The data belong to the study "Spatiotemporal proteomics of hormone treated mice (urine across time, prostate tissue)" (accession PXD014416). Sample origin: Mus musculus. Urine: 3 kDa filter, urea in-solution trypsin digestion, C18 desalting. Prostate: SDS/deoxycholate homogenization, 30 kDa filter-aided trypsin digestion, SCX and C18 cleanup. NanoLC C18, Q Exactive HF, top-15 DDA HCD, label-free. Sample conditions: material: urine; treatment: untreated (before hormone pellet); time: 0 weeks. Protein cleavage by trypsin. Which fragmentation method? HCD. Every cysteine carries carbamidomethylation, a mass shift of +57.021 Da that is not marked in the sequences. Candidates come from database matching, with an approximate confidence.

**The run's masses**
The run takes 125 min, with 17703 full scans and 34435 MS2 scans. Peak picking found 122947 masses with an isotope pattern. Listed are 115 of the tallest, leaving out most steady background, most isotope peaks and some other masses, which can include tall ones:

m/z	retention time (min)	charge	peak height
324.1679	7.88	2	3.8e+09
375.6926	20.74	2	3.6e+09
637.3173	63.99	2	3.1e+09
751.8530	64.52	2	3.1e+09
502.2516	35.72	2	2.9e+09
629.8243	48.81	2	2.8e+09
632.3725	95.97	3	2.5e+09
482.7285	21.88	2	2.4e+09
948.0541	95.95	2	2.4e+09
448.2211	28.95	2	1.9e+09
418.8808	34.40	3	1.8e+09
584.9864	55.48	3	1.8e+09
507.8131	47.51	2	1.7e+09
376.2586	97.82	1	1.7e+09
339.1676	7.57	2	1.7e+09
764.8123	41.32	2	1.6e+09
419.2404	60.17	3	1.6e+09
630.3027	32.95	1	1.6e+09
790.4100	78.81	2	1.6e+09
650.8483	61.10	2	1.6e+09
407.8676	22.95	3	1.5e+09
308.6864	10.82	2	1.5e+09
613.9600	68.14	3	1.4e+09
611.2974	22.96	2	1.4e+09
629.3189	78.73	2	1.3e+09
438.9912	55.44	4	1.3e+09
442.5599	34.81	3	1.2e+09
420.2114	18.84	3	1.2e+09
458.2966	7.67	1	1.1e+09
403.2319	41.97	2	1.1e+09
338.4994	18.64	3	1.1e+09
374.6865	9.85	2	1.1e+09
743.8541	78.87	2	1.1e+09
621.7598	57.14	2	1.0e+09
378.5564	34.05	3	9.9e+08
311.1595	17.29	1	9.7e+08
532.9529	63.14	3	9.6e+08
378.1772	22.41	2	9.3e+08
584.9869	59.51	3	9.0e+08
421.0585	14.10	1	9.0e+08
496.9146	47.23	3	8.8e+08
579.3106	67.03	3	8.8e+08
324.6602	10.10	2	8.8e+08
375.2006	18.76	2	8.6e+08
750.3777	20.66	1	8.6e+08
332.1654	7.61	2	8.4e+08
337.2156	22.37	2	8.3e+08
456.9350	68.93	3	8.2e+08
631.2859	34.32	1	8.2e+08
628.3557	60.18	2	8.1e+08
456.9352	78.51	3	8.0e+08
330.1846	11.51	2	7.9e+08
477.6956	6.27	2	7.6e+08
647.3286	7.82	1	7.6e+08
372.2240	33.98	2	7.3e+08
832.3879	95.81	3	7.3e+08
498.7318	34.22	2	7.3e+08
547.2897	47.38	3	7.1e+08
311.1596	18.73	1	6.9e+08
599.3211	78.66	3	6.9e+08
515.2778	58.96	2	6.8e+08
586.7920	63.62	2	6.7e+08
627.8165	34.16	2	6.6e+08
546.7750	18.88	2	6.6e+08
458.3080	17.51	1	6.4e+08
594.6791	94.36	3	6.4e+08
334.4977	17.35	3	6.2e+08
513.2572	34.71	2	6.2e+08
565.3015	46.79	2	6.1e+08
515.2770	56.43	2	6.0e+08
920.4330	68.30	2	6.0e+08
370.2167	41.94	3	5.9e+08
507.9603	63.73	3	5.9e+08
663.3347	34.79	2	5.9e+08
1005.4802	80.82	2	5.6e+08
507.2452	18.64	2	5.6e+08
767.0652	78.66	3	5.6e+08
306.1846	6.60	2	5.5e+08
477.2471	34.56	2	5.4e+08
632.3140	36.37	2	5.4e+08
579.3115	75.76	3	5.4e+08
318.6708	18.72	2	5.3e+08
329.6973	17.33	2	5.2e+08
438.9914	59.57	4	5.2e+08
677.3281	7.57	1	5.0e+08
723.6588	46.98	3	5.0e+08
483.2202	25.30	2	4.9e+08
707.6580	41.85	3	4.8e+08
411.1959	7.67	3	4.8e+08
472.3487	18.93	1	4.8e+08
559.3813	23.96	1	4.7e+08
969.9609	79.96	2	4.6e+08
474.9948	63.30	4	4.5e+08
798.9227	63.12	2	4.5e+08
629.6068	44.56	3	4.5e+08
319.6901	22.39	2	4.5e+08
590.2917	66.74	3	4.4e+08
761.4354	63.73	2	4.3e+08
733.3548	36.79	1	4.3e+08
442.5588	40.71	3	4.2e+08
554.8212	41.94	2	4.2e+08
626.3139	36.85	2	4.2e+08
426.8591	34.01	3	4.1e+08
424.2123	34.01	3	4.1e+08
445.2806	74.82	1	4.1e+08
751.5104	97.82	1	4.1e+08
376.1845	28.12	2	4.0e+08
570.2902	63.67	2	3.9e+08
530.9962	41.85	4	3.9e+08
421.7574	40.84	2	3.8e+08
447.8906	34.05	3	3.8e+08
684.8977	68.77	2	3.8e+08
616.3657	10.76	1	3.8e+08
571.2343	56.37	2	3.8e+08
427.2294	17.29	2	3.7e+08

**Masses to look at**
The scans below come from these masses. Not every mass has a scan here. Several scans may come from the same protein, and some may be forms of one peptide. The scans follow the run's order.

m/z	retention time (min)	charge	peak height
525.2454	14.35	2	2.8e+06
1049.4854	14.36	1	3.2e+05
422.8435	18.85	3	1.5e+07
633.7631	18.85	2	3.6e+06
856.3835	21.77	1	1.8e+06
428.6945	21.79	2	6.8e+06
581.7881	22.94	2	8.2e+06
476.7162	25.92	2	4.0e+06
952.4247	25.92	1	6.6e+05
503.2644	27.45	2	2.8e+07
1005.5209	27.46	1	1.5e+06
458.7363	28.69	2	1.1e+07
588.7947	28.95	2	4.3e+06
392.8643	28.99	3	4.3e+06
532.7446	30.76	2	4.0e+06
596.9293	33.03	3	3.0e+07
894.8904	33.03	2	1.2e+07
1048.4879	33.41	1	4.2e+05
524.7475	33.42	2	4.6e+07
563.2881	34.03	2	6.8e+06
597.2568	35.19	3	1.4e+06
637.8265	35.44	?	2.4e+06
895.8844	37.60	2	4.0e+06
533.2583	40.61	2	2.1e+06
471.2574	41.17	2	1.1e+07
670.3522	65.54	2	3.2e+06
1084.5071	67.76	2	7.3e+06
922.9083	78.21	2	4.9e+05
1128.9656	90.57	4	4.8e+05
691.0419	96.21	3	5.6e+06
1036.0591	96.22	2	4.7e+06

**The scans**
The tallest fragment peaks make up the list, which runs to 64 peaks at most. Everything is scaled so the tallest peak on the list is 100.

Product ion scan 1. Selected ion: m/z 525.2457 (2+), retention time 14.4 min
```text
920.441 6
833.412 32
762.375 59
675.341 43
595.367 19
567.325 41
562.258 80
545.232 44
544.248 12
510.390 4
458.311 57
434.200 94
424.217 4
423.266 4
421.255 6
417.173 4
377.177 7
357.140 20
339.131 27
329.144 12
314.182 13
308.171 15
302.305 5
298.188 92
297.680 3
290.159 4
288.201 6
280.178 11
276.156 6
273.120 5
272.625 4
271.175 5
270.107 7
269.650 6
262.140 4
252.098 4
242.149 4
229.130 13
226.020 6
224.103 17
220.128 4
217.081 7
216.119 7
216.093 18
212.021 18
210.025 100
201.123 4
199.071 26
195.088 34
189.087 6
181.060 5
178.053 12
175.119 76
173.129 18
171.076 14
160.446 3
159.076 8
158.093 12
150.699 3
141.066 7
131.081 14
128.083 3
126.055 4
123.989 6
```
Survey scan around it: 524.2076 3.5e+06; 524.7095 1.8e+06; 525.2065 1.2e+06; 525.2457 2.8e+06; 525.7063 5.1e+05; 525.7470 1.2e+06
Peak assignments: 434.20 = y4+, 562.26 = y5+, 175.12 = y1+, 762.38 = y7+, 545.23 = y5-NH3+, 675.34 = y6+, 833.41 = y8+, 199.07 = b2-H2O+, 357.14 = b4-H2O+, 173.13 = internal-SL-CO, 131.08 = internal-SA-CO, 544.25 = y5-H2O+, 158.09 = y1-NH3+, 159.08 = internal-SA, 141.07 = internal-SA-H2O, 270.11 = b3-H2O+, 217.08 = b2+, 377.18 = y3+, 189.09 = a2+, 920.44 = y9+, 273.12 = y2-NH3+, 417.17 = y4-NH3+, 272.63 = y5-H2O++, 201.12 = internal-SL, 242.15 = internal-LQ
Top hit: ESASLQGSDR - 0.99

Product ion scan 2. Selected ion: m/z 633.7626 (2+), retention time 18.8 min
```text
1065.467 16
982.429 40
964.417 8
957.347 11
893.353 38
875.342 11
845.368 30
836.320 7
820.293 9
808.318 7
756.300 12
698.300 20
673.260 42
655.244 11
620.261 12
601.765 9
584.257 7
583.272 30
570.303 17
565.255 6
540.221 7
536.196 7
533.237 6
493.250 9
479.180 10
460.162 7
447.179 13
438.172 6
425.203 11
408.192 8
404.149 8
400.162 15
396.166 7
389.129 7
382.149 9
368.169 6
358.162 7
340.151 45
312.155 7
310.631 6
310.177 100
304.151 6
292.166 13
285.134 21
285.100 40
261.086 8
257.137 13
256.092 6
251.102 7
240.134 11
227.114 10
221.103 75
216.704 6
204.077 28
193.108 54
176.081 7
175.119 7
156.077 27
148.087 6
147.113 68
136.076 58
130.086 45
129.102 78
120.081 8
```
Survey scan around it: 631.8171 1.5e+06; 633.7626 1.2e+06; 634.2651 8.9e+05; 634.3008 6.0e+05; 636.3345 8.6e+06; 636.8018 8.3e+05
Peak assignments: 310.18 = y2+, 129.10 = y1-H2O+, 221.10 = b2-CH4SO+, 147.11 = y1+, 136.08 = imm(Y), 130.09 = y1-NH3+, 285.10 = b2+, 982.43 = y8+, 893.35 = b8-CH4SO+, 845.37 = y7+, 583.27 = y5+, 698.30 = y6+, 1065.47 = y9-CH4SO+, 400.16 = internal-HFD, 292.17 = y2-H2O+, 620.26 = b5-CH4SO+, 425.20 = y3+, 957.35 = b8+, 479.18 = b8++, 601.77 = parent-CH4SO++, 964.42 = y8-H2O+, 120.08 = imm(F), 404.15 = b3-H2O+, 358.16 = b3-CH4SO+, 389.13 = internal-DGTD
Top hit: HM(+15.99)HFDGTDYK - 0.99

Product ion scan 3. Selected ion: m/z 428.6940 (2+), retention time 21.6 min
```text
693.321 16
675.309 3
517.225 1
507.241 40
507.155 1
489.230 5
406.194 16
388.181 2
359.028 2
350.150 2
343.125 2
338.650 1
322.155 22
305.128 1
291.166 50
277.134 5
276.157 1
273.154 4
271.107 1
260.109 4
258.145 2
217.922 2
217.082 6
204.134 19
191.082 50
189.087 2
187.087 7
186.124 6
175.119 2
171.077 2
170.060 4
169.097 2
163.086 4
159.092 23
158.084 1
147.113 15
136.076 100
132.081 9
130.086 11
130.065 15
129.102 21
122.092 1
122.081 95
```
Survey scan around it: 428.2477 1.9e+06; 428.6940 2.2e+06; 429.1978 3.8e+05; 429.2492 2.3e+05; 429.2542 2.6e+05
Peak assignments: 136.08 = imm(Y), 291.17 = y3+, 507.24 = y5+, 159.09 = imm(W), 322.16 = a2+, 129.10 = y1-H2O+, 204.13 = y2+, 693.32 = y6+, 406.19 = y4+, 147.11 = y1+, 130.09 = y1-NH3+, 217.08 = internal-TD, 186.12 = y2-H2O+, 489.23 = y5-H2O+, 273.15 = y3-H2O+, 675.31 = y6-H2O+, 350.15 = b2+, 388.18 = y4-H2O+, 189.09 = internal-TD-CO, 338.65 = y6-NH3++
Top hit: YWTDSGK - 0.99

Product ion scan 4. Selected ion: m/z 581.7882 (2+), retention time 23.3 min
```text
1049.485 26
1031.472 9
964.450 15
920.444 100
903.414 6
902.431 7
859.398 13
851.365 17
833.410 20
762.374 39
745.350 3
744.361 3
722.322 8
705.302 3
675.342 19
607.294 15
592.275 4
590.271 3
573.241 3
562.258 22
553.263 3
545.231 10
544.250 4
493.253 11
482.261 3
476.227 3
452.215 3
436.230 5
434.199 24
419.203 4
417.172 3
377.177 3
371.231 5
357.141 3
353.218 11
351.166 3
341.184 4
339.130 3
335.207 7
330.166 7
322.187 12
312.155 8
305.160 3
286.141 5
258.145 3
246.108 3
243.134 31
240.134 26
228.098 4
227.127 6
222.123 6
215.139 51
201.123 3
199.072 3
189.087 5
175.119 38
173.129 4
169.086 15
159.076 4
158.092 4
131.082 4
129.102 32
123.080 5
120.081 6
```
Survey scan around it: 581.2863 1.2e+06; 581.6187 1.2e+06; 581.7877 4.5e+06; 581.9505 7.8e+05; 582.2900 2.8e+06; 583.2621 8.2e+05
Against scan 1, the neutral mass is about 113.08 Da heavier. Shared peaks include scan 1's y1+, y3+, y4+, y5+, y6+, y7+, y8+ and y9+. Shifted by that mass: scan 1's b2+ to 330.17 (b3+ here).
Peak assignments: 920.44 = y9+, 215.14 = a2+, 762.37 = y7+, 175.12 = y1+, 243.13 = b2+, 1049.49 = y10+, 434.20 = y4+, 562.26 = y5+, 833.41 = y8+, 675.34 = y6+, 545.23 = y5-NH3+, 1031.47 = y10-H2O+, 312.16 = b3-H2O+, 330.17 = b3+, 902.43 = y9-H2O+, 903.41 = y9-NH3+, 131.08 = internal-SA-CO, 228.10 = internal-SAS-H2O, 158.09 = y1-NH3+, 159.08 = internal-SA, 173.13 = internal-SL-CO, 544.25 = y5-H2O+, 246.11 = internal-SAS, 744.36 = y7-H2O+, 377.18 = y3+, 745.35 = y7-NH3+, 201.12 = internal-SL, 417.17 = y4-NH3+, 452.22 = y9-NH3++
Top hit: IESASLQGSDR - 0.99

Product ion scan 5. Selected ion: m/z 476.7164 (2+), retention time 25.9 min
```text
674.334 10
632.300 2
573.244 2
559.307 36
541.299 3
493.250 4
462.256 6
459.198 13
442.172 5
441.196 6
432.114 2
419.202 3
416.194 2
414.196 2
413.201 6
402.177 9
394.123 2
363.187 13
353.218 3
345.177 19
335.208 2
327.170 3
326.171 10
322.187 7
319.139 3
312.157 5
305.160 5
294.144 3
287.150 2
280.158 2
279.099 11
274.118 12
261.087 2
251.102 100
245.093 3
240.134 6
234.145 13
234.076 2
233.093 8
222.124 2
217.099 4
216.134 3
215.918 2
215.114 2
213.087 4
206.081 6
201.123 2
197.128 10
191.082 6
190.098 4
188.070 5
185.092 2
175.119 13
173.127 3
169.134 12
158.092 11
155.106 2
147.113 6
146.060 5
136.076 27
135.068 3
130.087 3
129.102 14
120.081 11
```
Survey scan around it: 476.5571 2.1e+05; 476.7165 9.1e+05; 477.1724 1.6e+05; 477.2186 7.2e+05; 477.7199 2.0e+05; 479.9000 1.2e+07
Peak assignments: 251.10 = a2+, 559.31 = y5+, 136.08 = imm(Y), 345.18 = y3-H2O+, 129.10 = y1-H2O+, 234.15 = y2+, 363.19 = y3+, 169.13 = internal-PV-CO, 279.10 = b2+, 197.13 = internal-PV, 674.33 = y6+, 326.17 = internal-PVE, 441.20 = internal-DPVE, 462.26 = y4+, 413.20 = internal-PVES, 147.11 = y1+, 312.16 = internal-DPV, 213.09 = internal-DP, 541.30 = y5-H2O+, 130.09 = y1-NH3+, 216.13 = y2-H2O+, 419.20 = y7++, 280.16 = y5++, 394.12 = b3+, 185.09 = internal-DP-CO, 261.09 = b2-H2O+
Top hit: DYDPVESK - 0.99

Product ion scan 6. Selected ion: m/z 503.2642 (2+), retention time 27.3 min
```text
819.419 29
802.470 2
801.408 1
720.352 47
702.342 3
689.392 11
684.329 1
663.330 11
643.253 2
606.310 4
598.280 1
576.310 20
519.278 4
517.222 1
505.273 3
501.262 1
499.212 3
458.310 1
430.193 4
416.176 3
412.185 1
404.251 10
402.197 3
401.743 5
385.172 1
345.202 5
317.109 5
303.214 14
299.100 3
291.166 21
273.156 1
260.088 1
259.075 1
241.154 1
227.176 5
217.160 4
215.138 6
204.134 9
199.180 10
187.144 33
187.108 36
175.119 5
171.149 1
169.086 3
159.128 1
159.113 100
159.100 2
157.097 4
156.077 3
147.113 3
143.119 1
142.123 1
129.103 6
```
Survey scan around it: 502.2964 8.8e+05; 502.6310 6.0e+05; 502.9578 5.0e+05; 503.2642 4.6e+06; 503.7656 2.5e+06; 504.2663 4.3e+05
Peak assignments: 159.11 = a2+, 720.35 = y8+, 187.11 = b2+, 819.42 = y9+, 291.17 = y3+, 663.33 = y7+, 404.25 = y4+, 204.13 = y2+, 129.10 = y1-H2O+, 317.11 = internal-GGSD, 157.10 = internal-VG, 519.28 = y5+, 606.31 = y6+, 147.11 = y1+, 702.34 = y8-H2O+, 801.41 = y9-H2O+, 501.26 = y5-H2O+, 260.09 = internal-GSD, 273.16 = y3-H2O+
Top hit: SVVGGSDLSGK - 0.99

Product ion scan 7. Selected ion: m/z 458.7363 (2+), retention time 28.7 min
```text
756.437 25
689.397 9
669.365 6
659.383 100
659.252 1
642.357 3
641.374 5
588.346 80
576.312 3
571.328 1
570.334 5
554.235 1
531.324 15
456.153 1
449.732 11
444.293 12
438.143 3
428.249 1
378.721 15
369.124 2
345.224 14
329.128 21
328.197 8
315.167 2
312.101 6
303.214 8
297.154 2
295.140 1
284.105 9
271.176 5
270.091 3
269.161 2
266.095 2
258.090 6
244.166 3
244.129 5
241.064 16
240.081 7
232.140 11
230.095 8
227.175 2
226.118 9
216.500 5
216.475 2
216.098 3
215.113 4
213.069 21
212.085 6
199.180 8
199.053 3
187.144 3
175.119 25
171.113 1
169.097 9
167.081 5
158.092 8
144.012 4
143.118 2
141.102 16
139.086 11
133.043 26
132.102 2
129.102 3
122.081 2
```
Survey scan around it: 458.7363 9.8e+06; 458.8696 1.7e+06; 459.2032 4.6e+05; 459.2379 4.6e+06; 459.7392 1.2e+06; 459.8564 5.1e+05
Peak assignments: 659.38 = y7+, 588.35 = y6+, 133.04 = a1+, 756.44 = y8+, 175.12 = y1+, 329.13 = b3+, 141.10 = internal-PA-CO, 531.32 = y5+, 378.72 = y8++, 345.22 = y3+, 444.29 = y4+, 232.14 = y2+, 449.73 = parent-H2O++, 169.10 = internal-PA, 226.12 = internal-PAG, 328.20 = y3-NH3+, 230.10 = a2+, 158.09 = y1-NH3+, 240.08 = b2-H2O+, 258.09 = b2+, 244.13 = internal-GSV, 570.33 = y6-H2O+, 641.37 = y7-H2O+, 215.11 = y2-NH3+, 216.10 = internal-AGS, 642.36 = y7-NH3+, 143.12 = internal-LG-CO, 315.17 = internal-AGSV, 171.11 = internal-LG, 554.24 = b6-H2O+
Top hit: CPAGSVLGR - 0.99

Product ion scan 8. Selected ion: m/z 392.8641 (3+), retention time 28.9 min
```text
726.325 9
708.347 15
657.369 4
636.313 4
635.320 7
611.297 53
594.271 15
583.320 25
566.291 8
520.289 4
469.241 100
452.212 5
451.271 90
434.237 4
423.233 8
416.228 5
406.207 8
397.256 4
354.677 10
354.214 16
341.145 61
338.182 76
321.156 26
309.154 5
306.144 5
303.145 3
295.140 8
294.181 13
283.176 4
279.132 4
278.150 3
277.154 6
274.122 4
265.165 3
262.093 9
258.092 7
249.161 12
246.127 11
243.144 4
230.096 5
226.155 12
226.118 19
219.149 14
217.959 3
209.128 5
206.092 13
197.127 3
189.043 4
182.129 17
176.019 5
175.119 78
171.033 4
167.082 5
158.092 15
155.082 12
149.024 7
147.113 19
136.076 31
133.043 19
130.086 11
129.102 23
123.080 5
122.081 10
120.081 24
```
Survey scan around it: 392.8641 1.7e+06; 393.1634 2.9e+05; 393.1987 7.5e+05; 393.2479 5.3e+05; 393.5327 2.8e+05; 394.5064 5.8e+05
Peak assignments: 469.24 = b5+, 175.12 = y1+, 338.18 = y2+, 341.15 = internal-PGAD, 611.30 = y4+, 136.08 = imm(Y), 321.16 = y2-NH3+, 226.12 = b5-H2O++, 133.04 = imm(C(cam)), 354.21 = b4+, 594.27 = y4-NH3+, 708.35 = y5+, 158.09 = y1-NH3+, 249.16 = internal-LY-CO, 155.08 = internal-PG, 226.16 = b2+, 246.13 = internal-CL-CO, 354.68 = y5++, 726.33 = b7+, 566.29 = b6+, 258.09 = internal-PC, 277.15 = internal-LY, 230.10 = internal-PC-CO, 209.13 = b2-NH3+, 452.21 = b5-NH3+, 283.18 = b3+, 274.12 = internal-CL, 434.24 = y3-NH3+, 265.17 = b3-H2O+
Top hit: KPGADPCLYR - 0.99

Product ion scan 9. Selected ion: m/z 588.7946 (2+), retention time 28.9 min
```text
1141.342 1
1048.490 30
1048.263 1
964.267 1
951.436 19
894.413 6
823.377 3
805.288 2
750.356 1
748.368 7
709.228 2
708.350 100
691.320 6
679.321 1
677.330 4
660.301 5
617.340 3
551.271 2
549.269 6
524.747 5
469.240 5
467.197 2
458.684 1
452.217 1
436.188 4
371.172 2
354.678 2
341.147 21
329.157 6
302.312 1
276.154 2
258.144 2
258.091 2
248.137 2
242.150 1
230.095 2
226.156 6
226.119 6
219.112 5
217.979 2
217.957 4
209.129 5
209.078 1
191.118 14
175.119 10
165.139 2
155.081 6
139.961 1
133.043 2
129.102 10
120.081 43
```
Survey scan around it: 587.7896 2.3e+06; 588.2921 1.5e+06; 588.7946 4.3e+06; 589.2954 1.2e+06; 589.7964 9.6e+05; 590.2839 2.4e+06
Same neutral mass as scan 8, in a different charge state and at about the same time. The peaks in common include scan 8's b2+, b5+, y1+, y5+ and y5++.
Peak assignments: 708.35 = y5+, 1048.49 = y9+, 341.15 = internal-PGAD, 951.44 = y8+, 175.12 = y1+, 549.27 = b6-NH3+, 155.08 = internal-PG, 226.12 = b5-H2O++, 894.41 = y7+, 691.32 = y5-NH3+, 226.16 = b2+, 469.24 = b5+, 209.13 = b2-NH3+, 524.75 = y9++, 823.38 = y6+, 371.17 = internal-PCL, 258.09 = internal-PC, 133.04 = imm(C(cam)), 354.68 = y5++, 230.10 = internal-PC-CO, 452.22 = b5-NH3+
Top hit: KPGADPCLYR - 0.99

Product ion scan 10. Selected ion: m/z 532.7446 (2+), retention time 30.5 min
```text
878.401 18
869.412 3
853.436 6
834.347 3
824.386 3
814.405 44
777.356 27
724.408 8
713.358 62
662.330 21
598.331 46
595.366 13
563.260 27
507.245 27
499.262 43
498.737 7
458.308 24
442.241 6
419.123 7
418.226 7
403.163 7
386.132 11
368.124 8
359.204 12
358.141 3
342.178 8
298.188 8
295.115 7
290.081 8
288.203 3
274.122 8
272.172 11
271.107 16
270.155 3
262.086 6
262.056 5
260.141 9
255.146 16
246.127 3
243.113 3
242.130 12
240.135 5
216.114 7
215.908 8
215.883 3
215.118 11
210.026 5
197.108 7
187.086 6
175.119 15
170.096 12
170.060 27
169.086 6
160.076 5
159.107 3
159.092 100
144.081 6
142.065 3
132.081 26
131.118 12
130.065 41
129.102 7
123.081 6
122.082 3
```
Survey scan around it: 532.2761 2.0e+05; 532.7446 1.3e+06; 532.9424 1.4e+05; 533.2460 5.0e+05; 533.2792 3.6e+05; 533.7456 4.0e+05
Peak assignments: 159.09 = imm(W), 713.36 = y7-CH4SO+, 598.33 = y6-CH4SO+, 814.41 = y8-CH4SO+, 499.26 = y5-CH4SO+, 563.26 = y5+, 777.36 = y7+, 662.33 = y6+, 878.40 = y8+, 255.15 = y2-NH3+, 175.12 = y1+, 359.20 = y3+, 272.17 = y2+, 260.14 = a2+, 342.18 = y3-NH3+, 403.16 = b3+, 442.24 = y4-CH4SO+
Top hit: WTDVGM(+15.99)SPR - 0.99

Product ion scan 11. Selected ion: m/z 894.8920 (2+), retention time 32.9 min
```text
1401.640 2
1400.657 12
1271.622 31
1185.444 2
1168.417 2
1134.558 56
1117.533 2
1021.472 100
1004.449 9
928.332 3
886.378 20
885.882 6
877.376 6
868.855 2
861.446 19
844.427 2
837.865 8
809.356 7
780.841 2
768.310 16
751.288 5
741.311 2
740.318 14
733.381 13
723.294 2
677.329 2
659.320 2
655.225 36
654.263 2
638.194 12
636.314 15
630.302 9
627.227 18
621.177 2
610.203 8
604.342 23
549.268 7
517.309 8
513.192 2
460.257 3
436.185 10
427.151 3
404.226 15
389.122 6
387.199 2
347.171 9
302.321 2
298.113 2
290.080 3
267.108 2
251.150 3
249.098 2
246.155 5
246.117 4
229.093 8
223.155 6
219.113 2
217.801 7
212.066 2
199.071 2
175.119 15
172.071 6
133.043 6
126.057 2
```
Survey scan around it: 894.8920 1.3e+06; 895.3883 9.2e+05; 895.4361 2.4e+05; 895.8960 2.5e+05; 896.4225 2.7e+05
Peak assignments: 1021.47 = y9+, 1134.56 = y10+, 655.23 = b6+, 1271.62 = y11+, 604.34 = y6+, 886.38 = parent-NH3++, 861.45 = y8+, 627.23 = a6+, 768.31 = b7+, 636.31 = y11++, 175.12 = y1+, 404.23 = y4+, 740.32 = a7+, 733.38 = y7+, 638.19 = b6-NH3+, 1400.66 = y12+, 1004.45 = y9-NH3+, 229.09 = b3+, 837.87 = y15++, 517.31 = y5+, 809.36 = y14++, 223.16 = internal-HI-CO, 172.07 = b2+, 885.88 = parent-H2O++, 133.04 = imm(C(cam)), 389.12 = b4+, 751.29 = b7-NH3+, 246.16 = y2+, 928.33 = b8+, 290.08 = internal-CE, 251.15 = internal-HI, 780.84 = y13++, 249.10 = internal-EH-H2O, 1168.42 = b10-NH3+, 267.11 = internal-EH, 1117.53 = y10-NH3+, 1185.44 = b10+, 212.07 = b3-NH3+, 387.20 = y4-NH3+
Top hit: NGGCEHICQESLGTAR - 0.99

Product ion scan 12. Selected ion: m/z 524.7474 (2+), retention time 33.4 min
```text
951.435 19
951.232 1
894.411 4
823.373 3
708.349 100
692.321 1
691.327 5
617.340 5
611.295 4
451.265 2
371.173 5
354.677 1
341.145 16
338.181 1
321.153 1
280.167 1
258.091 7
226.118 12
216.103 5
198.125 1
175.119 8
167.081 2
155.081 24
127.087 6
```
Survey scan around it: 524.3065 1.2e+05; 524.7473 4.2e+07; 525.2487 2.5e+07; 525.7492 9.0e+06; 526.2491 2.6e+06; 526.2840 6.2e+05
Compared with scan 8, this peptide measures about 128.09 Da lighter. Recurring here: scan 8's y1+, y2+, y4+, y5+ and y5++. Moved by the same mass: scan 8's b3+ to 155.08 (b2+ here), b4+ to 226.12 (b3+ here), b5+ to 341.15 (b4+ here).
Peak assignments: 708.35 = y5+, 155.08 = b2+, 951.44 = y8+, 341.15 = b4+, 226.12 = b3+, 175.12 = y1+, 258.09 = internal-PC, 127.09 = a2+, 371.17 = internal-PCL, 691.33 = y5-NH3+, 894.41 = y7+, 611.30 = y4+, 823.37 = y6+, 451.27 = y3+, 338.18 = y2+, 321.15 = y2-NH3+, 198.13 = a3+, 354.68 = y5++
Top hit: PGADPCLYR - 0.99

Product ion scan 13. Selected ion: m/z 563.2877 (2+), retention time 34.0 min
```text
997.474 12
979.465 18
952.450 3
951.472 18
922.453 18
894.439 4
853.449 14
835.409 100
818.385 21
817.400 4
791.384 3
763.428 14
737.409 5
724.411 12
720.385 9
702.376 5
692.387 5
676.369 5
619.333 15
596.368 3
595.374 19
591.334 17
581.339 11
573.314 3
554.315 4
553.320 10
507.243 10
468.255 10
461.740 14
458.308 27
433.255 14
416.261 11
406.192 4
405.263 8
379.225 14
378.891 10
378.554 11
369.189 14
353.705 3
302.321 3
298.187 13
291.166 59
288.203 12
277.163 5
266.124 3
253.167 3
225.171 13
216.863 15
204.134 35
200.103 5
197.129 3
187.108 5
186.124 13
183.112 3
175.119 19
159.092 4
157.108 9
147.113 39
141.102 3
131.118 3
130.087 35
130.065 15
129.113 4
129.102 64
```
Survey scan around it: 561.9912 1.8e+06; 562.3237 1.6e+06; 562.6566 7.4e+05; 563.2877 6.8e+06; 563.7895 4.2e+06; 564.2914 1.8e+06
Against scan 3, the neutral mass is about 269.19 Da heavier. Recurring here: scan 3's y1+, y2+, y3+, y4+ and y5+. Shifted by that mass: scan 3's b2+ to 619.33 (b4+ here).
Peak assignments: 835.41 = b6+, 129.10 = y1-H2O+, 291.17 = y3+, 147.11 = y1+, 130.09 = y1-NH3+, 204.13 = y2+, 818.39 = b6-NH3+, 951.47 = y8-H2O+, 922.45 = b7+, 979.47 = b8+, 619.33 = b4+, 433.26 = b3+, 186.12 = y2-H2O+, 507.24 = y5+, 720.39 = b5+, 405.26 = a3+, 702.38 = b5-H2O+, 692.39 = a5+, 187.11 = y2-NH3+, 817.40 = b6-H2O+, 159.09 = imm(W), 406.19 = y4+, 129.11 = a1+, 952.45 = y8-NH3+, 253.17 = b2-NH3+
Top hit: RIYWTDSGK - 0.99

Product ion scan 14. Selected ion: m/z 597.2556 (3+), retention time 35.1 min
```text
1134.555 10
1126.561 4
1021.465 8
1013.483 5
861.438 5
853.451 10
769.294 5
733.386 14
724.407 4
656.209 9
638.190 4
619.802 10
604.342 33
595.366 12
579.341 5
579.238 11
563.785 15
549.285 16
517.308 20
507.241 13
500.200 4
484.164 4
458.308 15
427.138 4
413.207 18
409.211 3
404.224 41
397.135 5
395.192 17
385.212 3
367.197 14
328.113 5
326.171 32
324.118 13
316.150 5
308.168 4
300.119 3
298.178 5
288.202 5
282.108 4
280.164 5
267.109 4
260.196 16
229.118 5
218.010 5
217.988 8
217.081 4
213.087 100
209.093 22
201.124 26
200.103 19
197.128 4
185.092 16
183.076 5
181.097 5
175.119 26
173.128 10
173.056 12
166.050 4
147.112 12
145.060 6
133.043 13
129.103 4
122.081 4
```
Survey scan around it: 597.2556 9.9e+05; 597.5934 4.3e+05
Compared with scan 11, the neutral mass is about 0.98 Da heavier. The peaks in common include that scan's y1+, y4+, y5+, y6+, y7+, y8+, y9+ and y10+. Moved by the same mass: scan 11's b6+ to 656.21, b7+ to 769.29.
Peak assignments: 404.22 = y4+, 604.34 = y6+, 175.12 = y1+, 517.31 = y5+, 733.39 = y7+, 367.20 = y7++, 133.04 = imm(C(cam)), 173.06 = b2+, 1134.56 = y10+, 656.21 = b6+, 1021.47 = y9+, 145.06 = a2+, 769.29 = b7+, 861.44 = y8+, 484.16 = internal-GCEH, 427.14 = internal-CEH, 638.19 = b6-H2O+
Top hit: N(+0.98)GGCEHICQESLGTAR - 0.98

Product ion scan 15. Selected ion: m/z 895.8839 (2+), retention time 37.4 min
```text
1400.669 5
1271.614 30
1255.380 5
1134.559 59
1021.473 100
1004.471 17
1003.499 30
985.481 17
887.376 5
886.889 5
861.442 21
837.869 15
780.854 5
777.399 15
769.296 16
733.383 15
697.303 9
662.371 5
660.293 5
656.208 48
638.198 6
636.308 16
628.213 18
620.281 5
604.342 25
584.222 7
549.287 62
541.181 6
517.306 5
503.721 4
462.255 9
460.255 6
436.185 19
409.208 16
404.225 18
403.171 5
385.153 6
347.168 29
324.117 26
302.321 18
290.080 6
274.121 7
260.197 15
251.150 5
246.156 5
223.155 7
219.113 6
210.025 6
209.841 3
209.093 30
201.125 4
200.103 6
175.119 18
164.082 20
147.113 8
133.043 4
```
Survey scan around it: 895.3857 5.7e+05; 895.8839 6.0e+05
Peak assignments: 1021.47 = y9+, 1134.56 = y10+, 656.21 = b6+, 1271.61 = y11+, 604.34 = y6+, 861.44 = y8+, 628.21 = a6+, 175.12 = y1+, 404.23 = y4+, 636.31 = y11++, 769.30 = b7+, 733.38 = y7+, 837.87 = y15++, 274.12 = internal-IC, 223.16 = internal-HI-CO, 290.08 = internal-CE, 638.20 = b6-H2O+, 780.85 = y13++, 517.31 = y5+, 251.15 = internal-HI, 246.16 = y2+, 1400.67 = y12+, 201.13 = internal-SL, 133.04 = imm(C(cam))
Top hit: N(+0.98)GGCEHICQESLGTAR isolated at M+1 - 0.90

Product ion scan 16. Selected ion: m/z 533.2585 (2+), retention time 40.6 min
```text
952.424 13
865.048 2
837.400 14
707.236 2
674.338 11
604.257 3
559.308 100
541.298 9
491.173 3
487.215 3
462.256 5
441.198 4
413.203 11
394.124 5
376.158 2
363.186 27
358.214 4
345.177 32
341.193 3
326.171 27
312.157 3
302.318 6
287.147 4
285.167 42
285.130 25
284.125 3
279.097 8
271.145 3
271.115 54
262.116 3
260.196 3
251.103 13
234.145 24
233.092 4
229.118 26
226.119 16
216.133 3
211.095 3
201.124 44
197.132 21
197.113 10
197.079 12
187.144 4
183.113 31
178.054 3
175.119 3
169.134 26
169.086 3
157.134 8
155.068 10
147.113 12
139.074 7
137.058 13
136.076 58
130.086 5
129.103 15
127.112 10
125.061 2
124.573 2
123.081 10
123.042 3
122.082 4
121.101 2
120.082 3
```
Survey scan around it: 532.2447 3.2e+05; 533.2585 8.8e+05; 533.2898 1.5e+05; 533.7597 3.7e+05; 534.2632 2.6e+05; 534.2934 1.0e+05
Compared with scan 5, this peptide measures about 113.08 Da heavier. The peaks in common include scan 5's y1+, y2+, y3+, y4+, y5+ and y6+.
Peak assignments: 559.31 = y5+, 136.08 = imm(Y), 201.12 = a2+, 345.18 = y3-H2O+, 326.17 = internal-PVE, 363.19 = y3+, 229.12 = b2+, 234.15 = y2+, 129.10 = y1-H2O+, 837.40 = y7+, 251.10 = internal-DY-CO, 952.42 = y8+, 147.11 = y1+, 674.34 = y6+, 413.20 = internal-PVES, 541.30 = y5-H2O+, 279.10 = internal-DY, 394.12 = internal-DYD, 130.09 = y1-NH3+, 462.26 = y4+, 441.20 = internal-DPVE, 312.16 = internal-DPV, 604.26 = b5+, 216.13 = y2-H2O+
Top hit: LDYDPVESK - 0.99

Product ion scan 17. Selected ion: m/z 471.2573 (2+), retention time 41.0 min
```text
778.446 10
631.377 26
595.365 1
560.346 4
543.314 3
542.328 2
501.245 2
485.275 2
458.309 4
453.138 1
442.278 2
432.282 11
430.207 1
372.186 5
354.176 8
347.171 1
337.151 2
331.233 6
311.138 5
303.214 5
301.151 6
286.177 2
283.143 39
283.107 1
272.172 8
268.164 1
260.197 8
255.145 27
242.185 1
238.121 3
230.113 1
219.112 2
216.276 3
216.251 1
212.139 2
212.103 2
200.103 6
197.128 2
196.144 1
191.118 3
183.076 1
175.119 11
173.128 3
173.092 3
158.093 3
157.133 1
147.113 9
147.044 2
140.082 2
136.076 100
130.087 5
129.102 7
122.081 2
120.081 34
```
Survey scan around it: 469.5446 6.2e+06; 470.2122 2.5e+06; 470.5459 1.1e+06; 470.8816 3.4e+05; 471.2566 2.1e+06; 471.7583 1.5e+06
Peak assignments: 136.08 = imm(Y), 283.14 = a2+, 120.08 = imm(F), 631.38 = y6+, 432.28 = y4+, 778.45 = y7+, 147.11 = y1+, 260.20 = y2+, 129.10 = y1-H2O+, 331.23 = y3+, 301.15 = internal-AQT, 200.10 = internal-AQ, 311.14 = b2+, 372.19 = internal-AQTA, 130.09 = y1-NH3+, 560.35 = y5+, 173.09 = internal-TA, 543.31 = y5-NH3+, 191.12 = internal-FA-CO, 219.11 = internal-FA, 212.10 = internal-QT-H2O, 542.33 = y5-H2O+, 286.18 = internal-TAL, 347.17 = internal-FAQ, 230.11 = internal-QT, 242.19 = y2-H2O+, 268.16 = internal-TAL-H2O
Top hit: YFAQTALK - 0.99

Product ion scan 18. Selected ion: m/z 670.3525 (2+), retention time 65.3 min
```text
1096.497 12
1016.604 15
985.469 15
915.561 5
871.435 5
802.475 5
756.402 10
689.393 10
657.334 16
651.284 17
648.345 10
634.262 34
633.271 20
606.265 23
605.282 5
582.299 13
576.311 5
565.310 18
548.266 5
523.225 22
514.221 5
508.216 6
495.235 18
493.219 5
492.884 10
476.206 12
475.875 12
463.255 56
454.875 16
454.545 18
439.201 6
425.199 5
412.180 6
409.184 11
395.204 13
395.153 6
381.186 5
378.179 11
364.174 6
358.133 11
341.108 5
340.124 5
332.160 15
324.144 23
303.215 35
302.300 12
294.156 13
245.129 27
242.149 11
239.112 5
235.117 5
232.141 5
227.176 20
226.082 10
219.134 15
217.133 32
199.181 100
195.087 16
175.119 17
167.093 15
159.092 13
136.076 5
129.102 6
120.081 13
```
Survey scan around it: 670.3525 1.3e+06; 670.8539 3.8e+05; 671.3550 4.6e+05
Peak assignments: 199.18 = a2+, 463.26 = y4+, 227.18 = b2+, 657.33 = y6+, 332.16 = internal-PFS, 985.47 = y9+, 219.13 = y2+, 120.08 = imm(F), 294.16 = internal-VGH, 582.30 = y5-H2O+, 1096.50 = y10-NH3+, 358.13 = internal-QND, 409.18 = internal-DVGH, 756.40 = y7+, 871.44 = y8+, 548.27 = y10-H2O++
Top hit: LIQNDVGHPFSL - 0.99

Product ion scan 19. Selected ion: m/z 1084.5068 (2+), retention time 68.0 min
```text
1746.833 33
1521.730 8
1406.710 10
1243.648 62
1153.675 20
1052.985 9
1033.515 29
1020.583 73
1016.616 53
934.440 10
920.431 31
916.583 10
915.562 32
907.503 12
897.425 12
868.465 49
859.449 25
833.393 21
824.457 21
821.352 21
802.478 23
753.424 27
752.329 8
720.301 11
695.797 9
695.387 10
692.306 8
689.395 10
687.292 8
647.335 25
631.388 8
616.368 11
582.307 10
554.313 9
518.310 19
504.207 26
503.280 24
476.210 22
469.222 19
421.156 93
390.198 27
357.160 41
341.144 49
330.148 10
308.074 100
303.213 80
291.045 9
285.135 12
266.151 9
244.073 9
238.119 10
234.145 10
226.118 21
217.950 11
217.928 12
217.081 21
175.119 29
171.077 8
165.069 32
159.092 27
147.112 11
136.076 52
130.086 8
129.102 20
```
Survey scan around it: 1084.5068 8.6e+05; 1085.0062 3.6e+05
Peak assignments: 308.07 = b2+, 421.16 = b3+, 1243.65 = y12+, 136.08 = imm(Y), 341.14 = internal-PQD, 357.16 = b3-CH4SO+, 1746.83 = y16+, 920.43 = y9+, 1033.52 = y10+, 504.21 = internal-PQDY, 647.34 = y6+, 833.39 = y8+, 129.10 = y1-H2O+, 147.11 = y1+, 1406.71 = y13+, 234.15 = y2+, 244.07 = b2-CH4SO+, 130.09 = y1-NH3+, 1521.73 = y14+
Top hit: M(+15.99)CLPQDYPILSGENADLSK isolated at M+1 - 0.99

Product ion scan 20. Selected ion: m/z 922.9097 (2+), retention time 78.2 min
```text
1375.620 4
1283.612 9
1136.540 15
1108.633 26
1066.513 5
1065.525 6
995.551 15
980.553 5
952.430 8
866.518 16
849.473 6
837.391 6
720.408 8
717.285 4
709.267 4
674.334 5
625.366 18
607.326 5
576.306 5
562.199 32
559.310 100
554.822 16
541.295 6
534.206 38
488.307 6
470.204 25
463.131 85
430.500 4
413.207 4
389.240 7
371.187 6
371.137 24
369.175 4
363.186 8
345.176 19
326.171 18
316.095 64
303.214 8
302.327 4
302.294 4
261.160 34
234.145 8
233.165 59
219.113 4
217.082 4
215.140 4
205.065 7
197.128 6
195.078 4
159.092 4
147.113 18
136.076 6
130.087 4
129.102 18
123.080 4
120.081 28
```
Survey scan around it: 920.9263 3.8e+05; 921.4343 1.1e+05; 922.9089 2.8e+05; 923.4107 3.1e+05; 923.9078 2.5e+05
Against scan 16, the neutral mass is about 779.30 Da heavier. Shared peaks include that scan's y1+, y2+, y3+, y5+, y6+, y7+ and y8+.
Peak assignments: 559.31 = y5+, 463.13 = b4+, 316.10 = b3+, 534.21 = a5+, 562.20 = b5+, 120.08 = imm(F), 345.18 = y3-H2O+, 326.17 = internal-PVE, 129.10 = y1-H2O+, 147.11 = y1+, 1136.54 = y10+, 1283.61 = y11+, 234.15 = y2+, 952.43 = y8+, 363.19 = y3+, 205.07 = internal-M(+15.99)G, 541.30 = y5-H2O+, 1065.53 = y9+, 197.13 = internal-PV, 837.39 = y7+, 136.08 = imm(Y), 674.33 = y6+, 709.27 = b6+, 195.08 = b2-CH4SO+, 130.09 = y1-NH3+, 217.08 = internal-ES, 219.11 = internal-FA
Top hit: (-17.03)-QM(+15.99)GM(+15.99)VFALDYDPVESK - 0.99

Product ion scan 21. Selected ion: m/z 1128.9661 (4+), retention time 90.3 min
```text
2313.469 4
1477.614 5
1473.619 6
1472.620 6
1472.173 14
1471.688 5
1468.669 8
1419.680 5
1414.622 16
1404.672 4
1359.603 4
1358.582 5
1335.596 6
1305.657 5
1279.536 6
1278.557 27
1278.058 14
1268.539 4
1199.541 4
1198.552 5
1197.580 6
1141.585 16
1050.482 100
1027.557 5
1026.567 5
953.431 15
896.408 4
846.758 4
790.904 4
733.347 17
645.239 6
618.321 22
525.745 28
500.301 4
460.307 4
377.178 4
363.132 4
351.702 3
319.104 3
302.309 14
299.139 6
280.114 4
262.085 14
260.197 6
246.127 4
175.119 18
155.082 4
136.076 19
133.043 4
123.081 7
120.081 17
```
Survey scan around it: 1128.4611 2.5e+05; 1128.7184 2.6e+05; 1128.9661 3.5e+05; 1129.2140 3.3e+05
Peak assignments: 1050.48 = y9+, 525.75 = y9++, 1278.56 = y21++ isotope, 618.32 = y5+, 136.08 = imm(Y), 175.12 = y1+, 733.35 = y6+, 120.08 = imm(F), 1414.62 = y23++, 953.43 = y8+, 1278.06 = y21++, 262.09 = b2+, 1473.62 = y12+ isotope, 1472.62 = y12+, 155.08 = internal-PG, 133.04 = imm(C(cam)), 896.41 = y7+, 377.18 = y3+, 363.13 = b3+, 319.10 = internal-CTG
Top hit: TCTGCSSPDNGGCSQICLPLRPGSWECDCFPGYDLQSDR isolated at M+3 - 0.75 / TCTGCSSPDN(+0.98)GGCSQICLPLRPGSWECDCFPGYDLQSDR isolated at M+2 - 0.15
Deamidation and a 13C precursor both add about 1 Da.

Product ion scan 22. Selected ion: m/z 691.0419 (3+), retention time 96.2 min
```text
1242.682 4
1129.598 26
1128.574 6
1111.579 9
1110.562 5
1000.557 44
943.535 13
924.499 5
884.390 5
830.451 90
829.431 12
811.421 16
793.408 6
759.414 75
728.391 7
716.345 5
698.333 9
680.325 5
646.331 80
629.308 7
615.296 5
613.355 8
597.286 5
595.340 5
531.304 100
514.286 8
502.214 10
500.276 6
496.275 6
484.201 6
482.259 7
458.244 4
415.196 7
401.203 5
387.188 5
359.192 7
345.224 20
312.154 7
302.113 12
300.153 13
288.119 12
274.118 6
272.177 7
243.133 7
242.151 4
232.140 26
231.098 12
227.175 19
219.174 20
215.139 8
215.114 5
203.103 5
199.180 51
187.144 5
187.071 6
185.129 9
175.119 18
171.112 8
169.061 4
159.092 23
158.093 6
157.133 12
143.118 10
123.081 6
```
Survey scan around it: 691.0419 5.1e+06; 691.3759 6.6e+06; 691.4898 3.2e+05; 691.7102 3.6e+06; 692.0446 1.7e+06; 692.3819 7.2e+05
Peak assignments: 531.30 = y4+, 830.45 = y7+, 646.33 = y5+, 759.41 = y6+, 199.18 = a2+, 1000.56 = y9+, 1129.60 = y10+, 232.14 = y2+, 159.09 = imm(W), 345.22 = y3+, 227.18 = b2+, 175.12 = y1+, 811.42 = b8-H2O+, 943.54 = y8+, 300.15 = internal-LEG, 231.10 = internal-TE, 302.11 = internal-DW, 829.43 = b8+, 288.12 = internal-TEG, 157.13 = internal-LA-CO, 143.12 = internal-GL-CO, 185.13 = internal-LA, 1111.58 = y10-H2O+, 514.29 = b5+, 171.11 = internal-GL, 215.14 = internal-IT, 613.36 = b6+, 415.20 = internal-LDW, 629.31 = y5-NH3+, 243.13 = internal-LE, 496.28 = b5-H2O+, 158.09 = y1-NH3+, 187.07 = internal-EG, 1128.57 = b11+, 274.12 = internal-DW-CO, 387.19 = internal-TEGV, 1110.56 = b11-H2O+, 595.34 = b6-H2O+, 924.50 = b9-H2O+, 203.10 = internal-TE-CO, 215.11 = y2-NH3+, 401.20 = internal-ITEG, 187.14 = internal-IT-CO, 242.15 = internal-GLA, 1242.68 = y11+, 169.06 = internal-EG-H2O
Top hit: LITEGVDTLEGLALDWIGR - 0.99

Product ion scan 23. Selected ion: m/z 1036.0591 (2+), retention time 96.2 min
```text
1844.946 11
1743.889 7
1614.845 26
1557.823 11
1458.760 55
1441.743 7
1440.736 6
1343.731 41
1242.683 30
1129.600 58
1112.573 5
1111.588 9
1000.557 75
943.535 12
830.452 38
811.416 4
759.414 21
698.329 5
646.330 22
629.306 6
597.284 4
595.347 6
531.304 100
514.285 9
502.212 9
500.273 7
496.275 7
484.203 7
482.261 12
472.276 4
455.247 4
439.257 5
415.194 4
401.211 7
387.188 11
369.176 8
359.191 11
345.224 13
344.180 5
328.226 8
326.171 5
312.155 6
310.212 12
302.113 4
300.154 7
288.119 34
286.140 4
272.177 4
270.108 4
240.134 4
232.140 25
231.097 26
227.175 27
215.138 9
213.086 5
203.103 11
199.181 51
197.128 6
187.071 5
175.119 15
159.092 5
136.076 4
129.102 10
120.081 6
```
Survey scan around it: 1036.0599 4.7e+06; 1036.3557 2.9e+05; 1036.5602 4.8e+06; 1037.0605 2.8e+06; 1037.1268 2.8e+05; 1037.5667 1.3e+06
Same neutral mass as scan 22, in a different charge state and at about the same time. Shared peaks include that scan's y4+, y5+, y6+, y7+, y8+, y9+, y10+ and y11+.
Peak assignments: 531.30 = y4+, 1000.56 = y9+, 1129.60 = y10+, 1458.76 = y13+, 199.18 = a2+, 1343.73 = y12+, 830.45 = y7+, 288.12 = internal-TEG, 1242.68 = y11+, 227.18 = b2+, 1614.85 = y15+, 231.10 = internal-TE, 232.14 = y2+, 646.33 = y5+, 759.41 = y6+, 175.12 = y1+, 345.22 = y3+, 943.54 = y8+, 310.21 = b3-H2O+, 203.10 = internal-TE-CO, 387.19 = internal-TEGV, 1557.82 = y14+, 1844.95 = y17+, 1111.59 = y10-H2O+, 514.29 = b5+, 215.14 = internal-IT, 328.23 = b3+, 496.28 = b5-H2O+, 1441.74 = y13-NH3+, 1743.89 = y16+, 300.15 = internal-LEG, 1440.74 = y13-H2O+, 595.35 = b6-H2O+, 629.31 = y5-NH3+, 197.13 = internal-IT-H2O, 344.18 = internal-ITE, 1112.57 = y10-NH3+, 439.26 = b4-H2O+, 187.07 = internal-EG, 326.17 = internal-ITE-H2O, 159.09 = imm(W), 213.09 = internal-TE-H2O, 286.14 = internal-EGV, 415.19 = internal-LDW, 811.42 = b8-H2O+, 270.11 = internal-TEG-H2O, 302.11 = internal-DW
Top hit: LITEGVDTLEGLALDWIGR - 0.99

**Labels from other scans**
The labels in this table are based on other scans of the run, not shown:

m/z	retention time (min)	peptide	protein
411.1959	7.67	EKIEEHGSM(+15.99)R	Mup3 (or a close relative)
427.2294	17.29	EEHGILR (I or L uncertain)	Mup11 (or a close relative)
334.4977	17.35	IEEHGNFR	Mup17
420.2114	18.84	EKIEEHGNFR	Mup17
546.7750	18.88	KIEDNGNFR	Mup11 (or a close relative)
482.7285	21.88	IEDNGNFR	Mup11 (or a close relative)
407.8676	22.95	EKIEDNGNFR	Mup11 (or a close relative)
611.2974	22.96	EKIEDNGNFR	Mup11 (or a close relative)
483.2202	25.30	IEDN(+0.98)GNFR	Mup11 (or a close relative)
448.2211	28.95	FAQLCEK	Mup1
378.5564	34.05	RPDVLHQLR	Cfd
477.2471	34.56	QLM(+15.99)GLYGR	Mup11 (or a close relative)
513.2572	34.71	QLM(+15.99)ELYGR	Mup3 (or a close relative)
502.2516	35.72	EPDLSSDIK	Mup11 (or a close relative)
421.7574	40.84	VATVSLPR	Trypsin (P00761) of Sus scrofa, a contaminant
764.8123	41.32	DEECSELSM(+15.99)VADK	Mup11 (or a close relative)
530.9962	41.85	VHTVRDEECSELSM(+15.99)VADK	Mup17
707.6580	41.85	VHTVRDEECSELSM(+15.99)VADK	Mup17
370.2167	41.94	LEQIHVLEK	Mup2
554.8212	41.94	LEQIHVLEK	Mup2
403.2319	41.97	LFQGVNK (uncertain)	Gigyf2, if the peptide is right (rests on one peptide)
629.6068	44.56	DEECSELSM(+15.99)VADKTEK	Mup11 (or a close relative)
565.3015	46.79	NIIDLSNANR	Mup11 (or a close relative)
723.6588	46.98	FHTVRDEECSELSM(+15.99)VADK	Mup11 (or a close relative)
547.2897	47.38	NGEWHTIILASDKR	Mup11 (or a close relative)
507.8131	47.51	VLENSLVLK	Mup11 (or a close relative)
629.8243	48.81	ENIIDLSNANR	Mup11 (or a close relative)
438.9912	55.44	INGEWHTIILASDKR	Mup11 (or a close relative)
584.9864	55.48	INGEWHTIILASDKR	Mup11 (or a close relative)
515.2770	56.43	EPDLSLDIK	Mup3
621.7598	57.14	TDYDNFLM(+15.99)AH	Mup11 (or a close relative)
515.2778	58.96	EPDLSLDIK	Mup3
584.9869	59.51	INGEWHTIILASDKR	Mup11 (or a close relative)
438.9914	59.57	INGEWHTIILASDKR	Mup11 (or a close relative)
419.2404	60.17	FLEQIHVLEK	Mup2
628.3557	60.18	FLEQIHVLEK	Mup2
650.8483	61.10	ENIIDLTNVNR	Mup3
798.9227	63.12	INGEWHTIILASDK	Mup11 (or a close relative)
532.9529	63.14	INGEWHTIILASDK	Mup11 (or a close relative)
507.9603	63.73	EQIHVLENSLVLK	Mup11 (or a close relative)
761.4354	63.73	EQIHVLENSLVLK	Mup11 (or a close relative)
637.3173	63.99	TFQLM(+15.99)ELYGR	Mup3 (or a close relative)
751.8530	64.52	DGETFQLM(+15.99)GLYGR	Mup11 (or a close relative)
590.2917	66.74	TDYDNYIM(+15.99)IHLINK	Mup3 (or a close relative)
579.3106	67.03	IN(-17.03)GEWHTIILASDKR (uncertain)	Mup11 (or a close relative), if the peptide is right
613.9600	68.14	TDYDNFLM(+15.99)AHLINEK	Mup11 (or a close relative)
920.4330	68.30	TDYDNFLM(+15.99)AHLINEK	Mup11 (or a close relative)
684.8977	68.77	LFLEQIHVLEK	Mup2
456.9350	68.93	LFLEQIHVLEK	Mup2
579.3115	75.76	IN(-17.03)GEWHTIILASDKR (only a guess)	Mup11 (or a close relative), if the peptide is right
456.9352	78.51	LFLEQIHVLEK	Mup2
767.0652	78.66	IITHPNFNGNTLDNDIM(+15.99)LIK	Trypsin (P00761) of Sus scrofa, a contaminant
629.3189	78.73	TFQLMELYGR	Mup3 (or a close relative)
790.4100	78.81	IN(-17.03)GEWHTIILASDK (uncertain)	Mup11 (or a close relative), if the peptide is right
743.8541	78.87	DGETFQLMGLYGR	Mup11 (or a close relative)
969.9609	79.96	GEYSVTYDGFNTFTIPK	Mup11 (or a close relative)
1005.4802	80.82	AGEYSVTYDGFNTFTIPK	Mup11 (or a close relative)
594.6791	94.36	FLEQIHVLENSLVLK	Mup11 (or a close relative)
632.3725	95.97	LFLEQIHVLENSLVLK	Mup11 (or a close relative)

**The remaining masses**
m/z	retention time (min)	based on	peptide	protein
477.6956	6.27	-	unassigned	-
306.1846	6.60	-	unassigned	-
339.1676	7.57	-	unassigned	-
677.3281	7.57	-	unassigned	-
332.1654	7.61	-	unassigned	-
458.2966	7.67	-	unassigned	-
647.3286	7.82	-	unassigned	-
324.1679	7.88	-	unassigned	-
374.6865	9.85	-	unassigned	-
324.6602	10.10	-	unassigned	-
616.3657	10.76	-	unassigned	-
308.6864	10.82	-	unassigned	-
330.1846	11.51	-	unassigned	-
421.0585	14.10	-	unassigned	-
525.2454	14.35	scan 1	ESASLQGSDR	Egf
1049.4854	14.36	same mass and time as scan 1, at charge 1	ESASLQGSDR	Egf
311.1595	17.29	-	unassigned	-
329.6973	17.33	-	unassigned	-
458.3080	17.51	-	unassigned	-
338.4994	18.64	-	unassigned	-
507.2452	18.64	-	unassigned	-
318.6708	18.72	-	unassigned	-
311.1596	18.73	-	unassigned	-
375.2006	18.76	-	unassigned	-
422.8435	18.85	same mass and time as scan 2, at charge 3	HM(+15.99)HFDGTDYK	Egf
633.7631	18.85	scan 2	HM(+15.99)HFDGTDYK	Egf
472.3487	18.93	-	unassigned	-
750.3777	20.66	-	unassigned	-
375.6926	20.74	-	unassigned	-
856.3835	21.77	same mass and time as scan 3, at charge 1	YWTDSGK	Egf
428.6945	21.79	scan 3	YWTDSGK	Egf
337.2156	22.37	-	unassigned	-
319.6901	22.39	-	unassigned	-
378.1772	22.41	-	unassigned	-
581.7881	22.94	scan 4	IESASLQGSDR	Egf
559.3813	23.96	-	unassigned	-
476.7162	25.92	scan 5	DYDPVESK	Egf
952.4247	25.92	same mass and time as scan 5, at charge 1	DYDPVESK	Egf
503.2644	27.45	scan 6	SVVGGSDLSGK	Egf
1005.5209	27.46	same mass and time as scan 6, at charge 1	SVVGGSDLSGK	Egf
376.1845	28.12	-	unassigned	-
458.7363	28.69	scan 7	CPAGSVLGR	Egf
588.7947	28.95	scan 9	KPGADPCLYR	Egf
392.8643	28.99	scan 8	KPGADPCLYR	Egf
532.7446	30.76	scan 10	WTDVGM(+15.99)SPR	Egf
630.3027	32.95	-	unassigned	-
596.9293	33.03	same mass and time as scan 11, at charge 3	NGGCEHICQESLGTAR	Egf
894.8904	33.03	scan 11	NGGCEHICQESLGTAR	Egf
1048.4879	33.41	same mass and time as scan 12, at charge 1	PGADPCLYR	Egf
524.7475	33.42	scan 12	PGADPCLYR	Egf
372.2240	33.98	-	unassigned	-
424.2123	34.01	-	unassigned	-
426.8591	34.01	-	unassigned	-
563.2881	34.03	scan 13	RIYWTDSGK	Egf
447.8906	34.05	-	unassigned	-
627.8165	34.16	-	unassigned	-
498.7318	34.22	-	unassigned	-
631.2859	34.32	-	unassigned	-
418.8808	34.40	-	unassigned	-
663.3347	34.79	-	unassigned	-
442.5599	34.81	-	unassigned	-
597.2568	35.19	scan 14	N(+0.98)GGCEHICQESLGTAR	Egf
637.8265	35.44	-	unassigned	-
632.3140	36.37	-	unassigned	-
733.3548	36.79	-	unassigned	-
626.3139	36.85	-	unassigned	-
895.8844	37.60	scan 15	N(+0.98)GGCEHICQESLGTAR isolated at M+1	Egf
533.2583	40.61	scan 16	LDYDPVESK	Egf
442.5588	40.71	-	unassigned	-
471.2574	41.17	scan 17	YFAQTALK	Egf
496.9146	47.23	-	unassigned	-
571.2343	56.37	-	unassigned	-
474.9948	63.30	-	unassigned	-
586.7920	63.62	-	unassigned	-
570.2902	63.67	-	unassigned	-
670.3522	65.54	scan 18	LIQNDVGHPFSL	Egf
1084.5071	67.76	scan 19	M(+15.99)CLPQDYPILSGENADLSK isolated at M+1	Egf
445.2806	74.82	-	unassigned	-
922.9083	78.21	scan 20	(-17.03)-QM(+15.99)GM(+15.99)VFALDYDPVESK	Egf
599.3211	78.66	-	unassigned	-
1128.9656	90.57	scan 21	TCTGCSSPDNGGCSQICLPLRPGSWECDCFPGYDLQSDR isolated at M+3 (uncertain)	Egf
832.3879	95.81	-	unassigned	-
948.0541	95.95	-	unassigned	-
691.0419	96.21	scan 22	LITEGVDTLEGLALDWIGR	Egf
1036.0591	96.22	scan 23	LITEGVDTLEGLALDWIGR	Egf
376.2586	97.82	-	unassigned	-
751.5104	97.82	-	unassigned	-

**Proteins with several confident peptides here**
- Scans 1, 2, 3, 4, 5, 6, 7, 8, 9, 10, 11, 12, 13, 14, 15, 16, 17, 18, 19, 20, 21, 22 and 23: 19 peptides of Pro-epidermal growth factor (Egf, P01132). These scans cover residues 429-437, 441-479, 501-510, 516-531, 533-540, 555-593, 620-639, 685-696, 745-770 and 785-803 of its 1217 residues.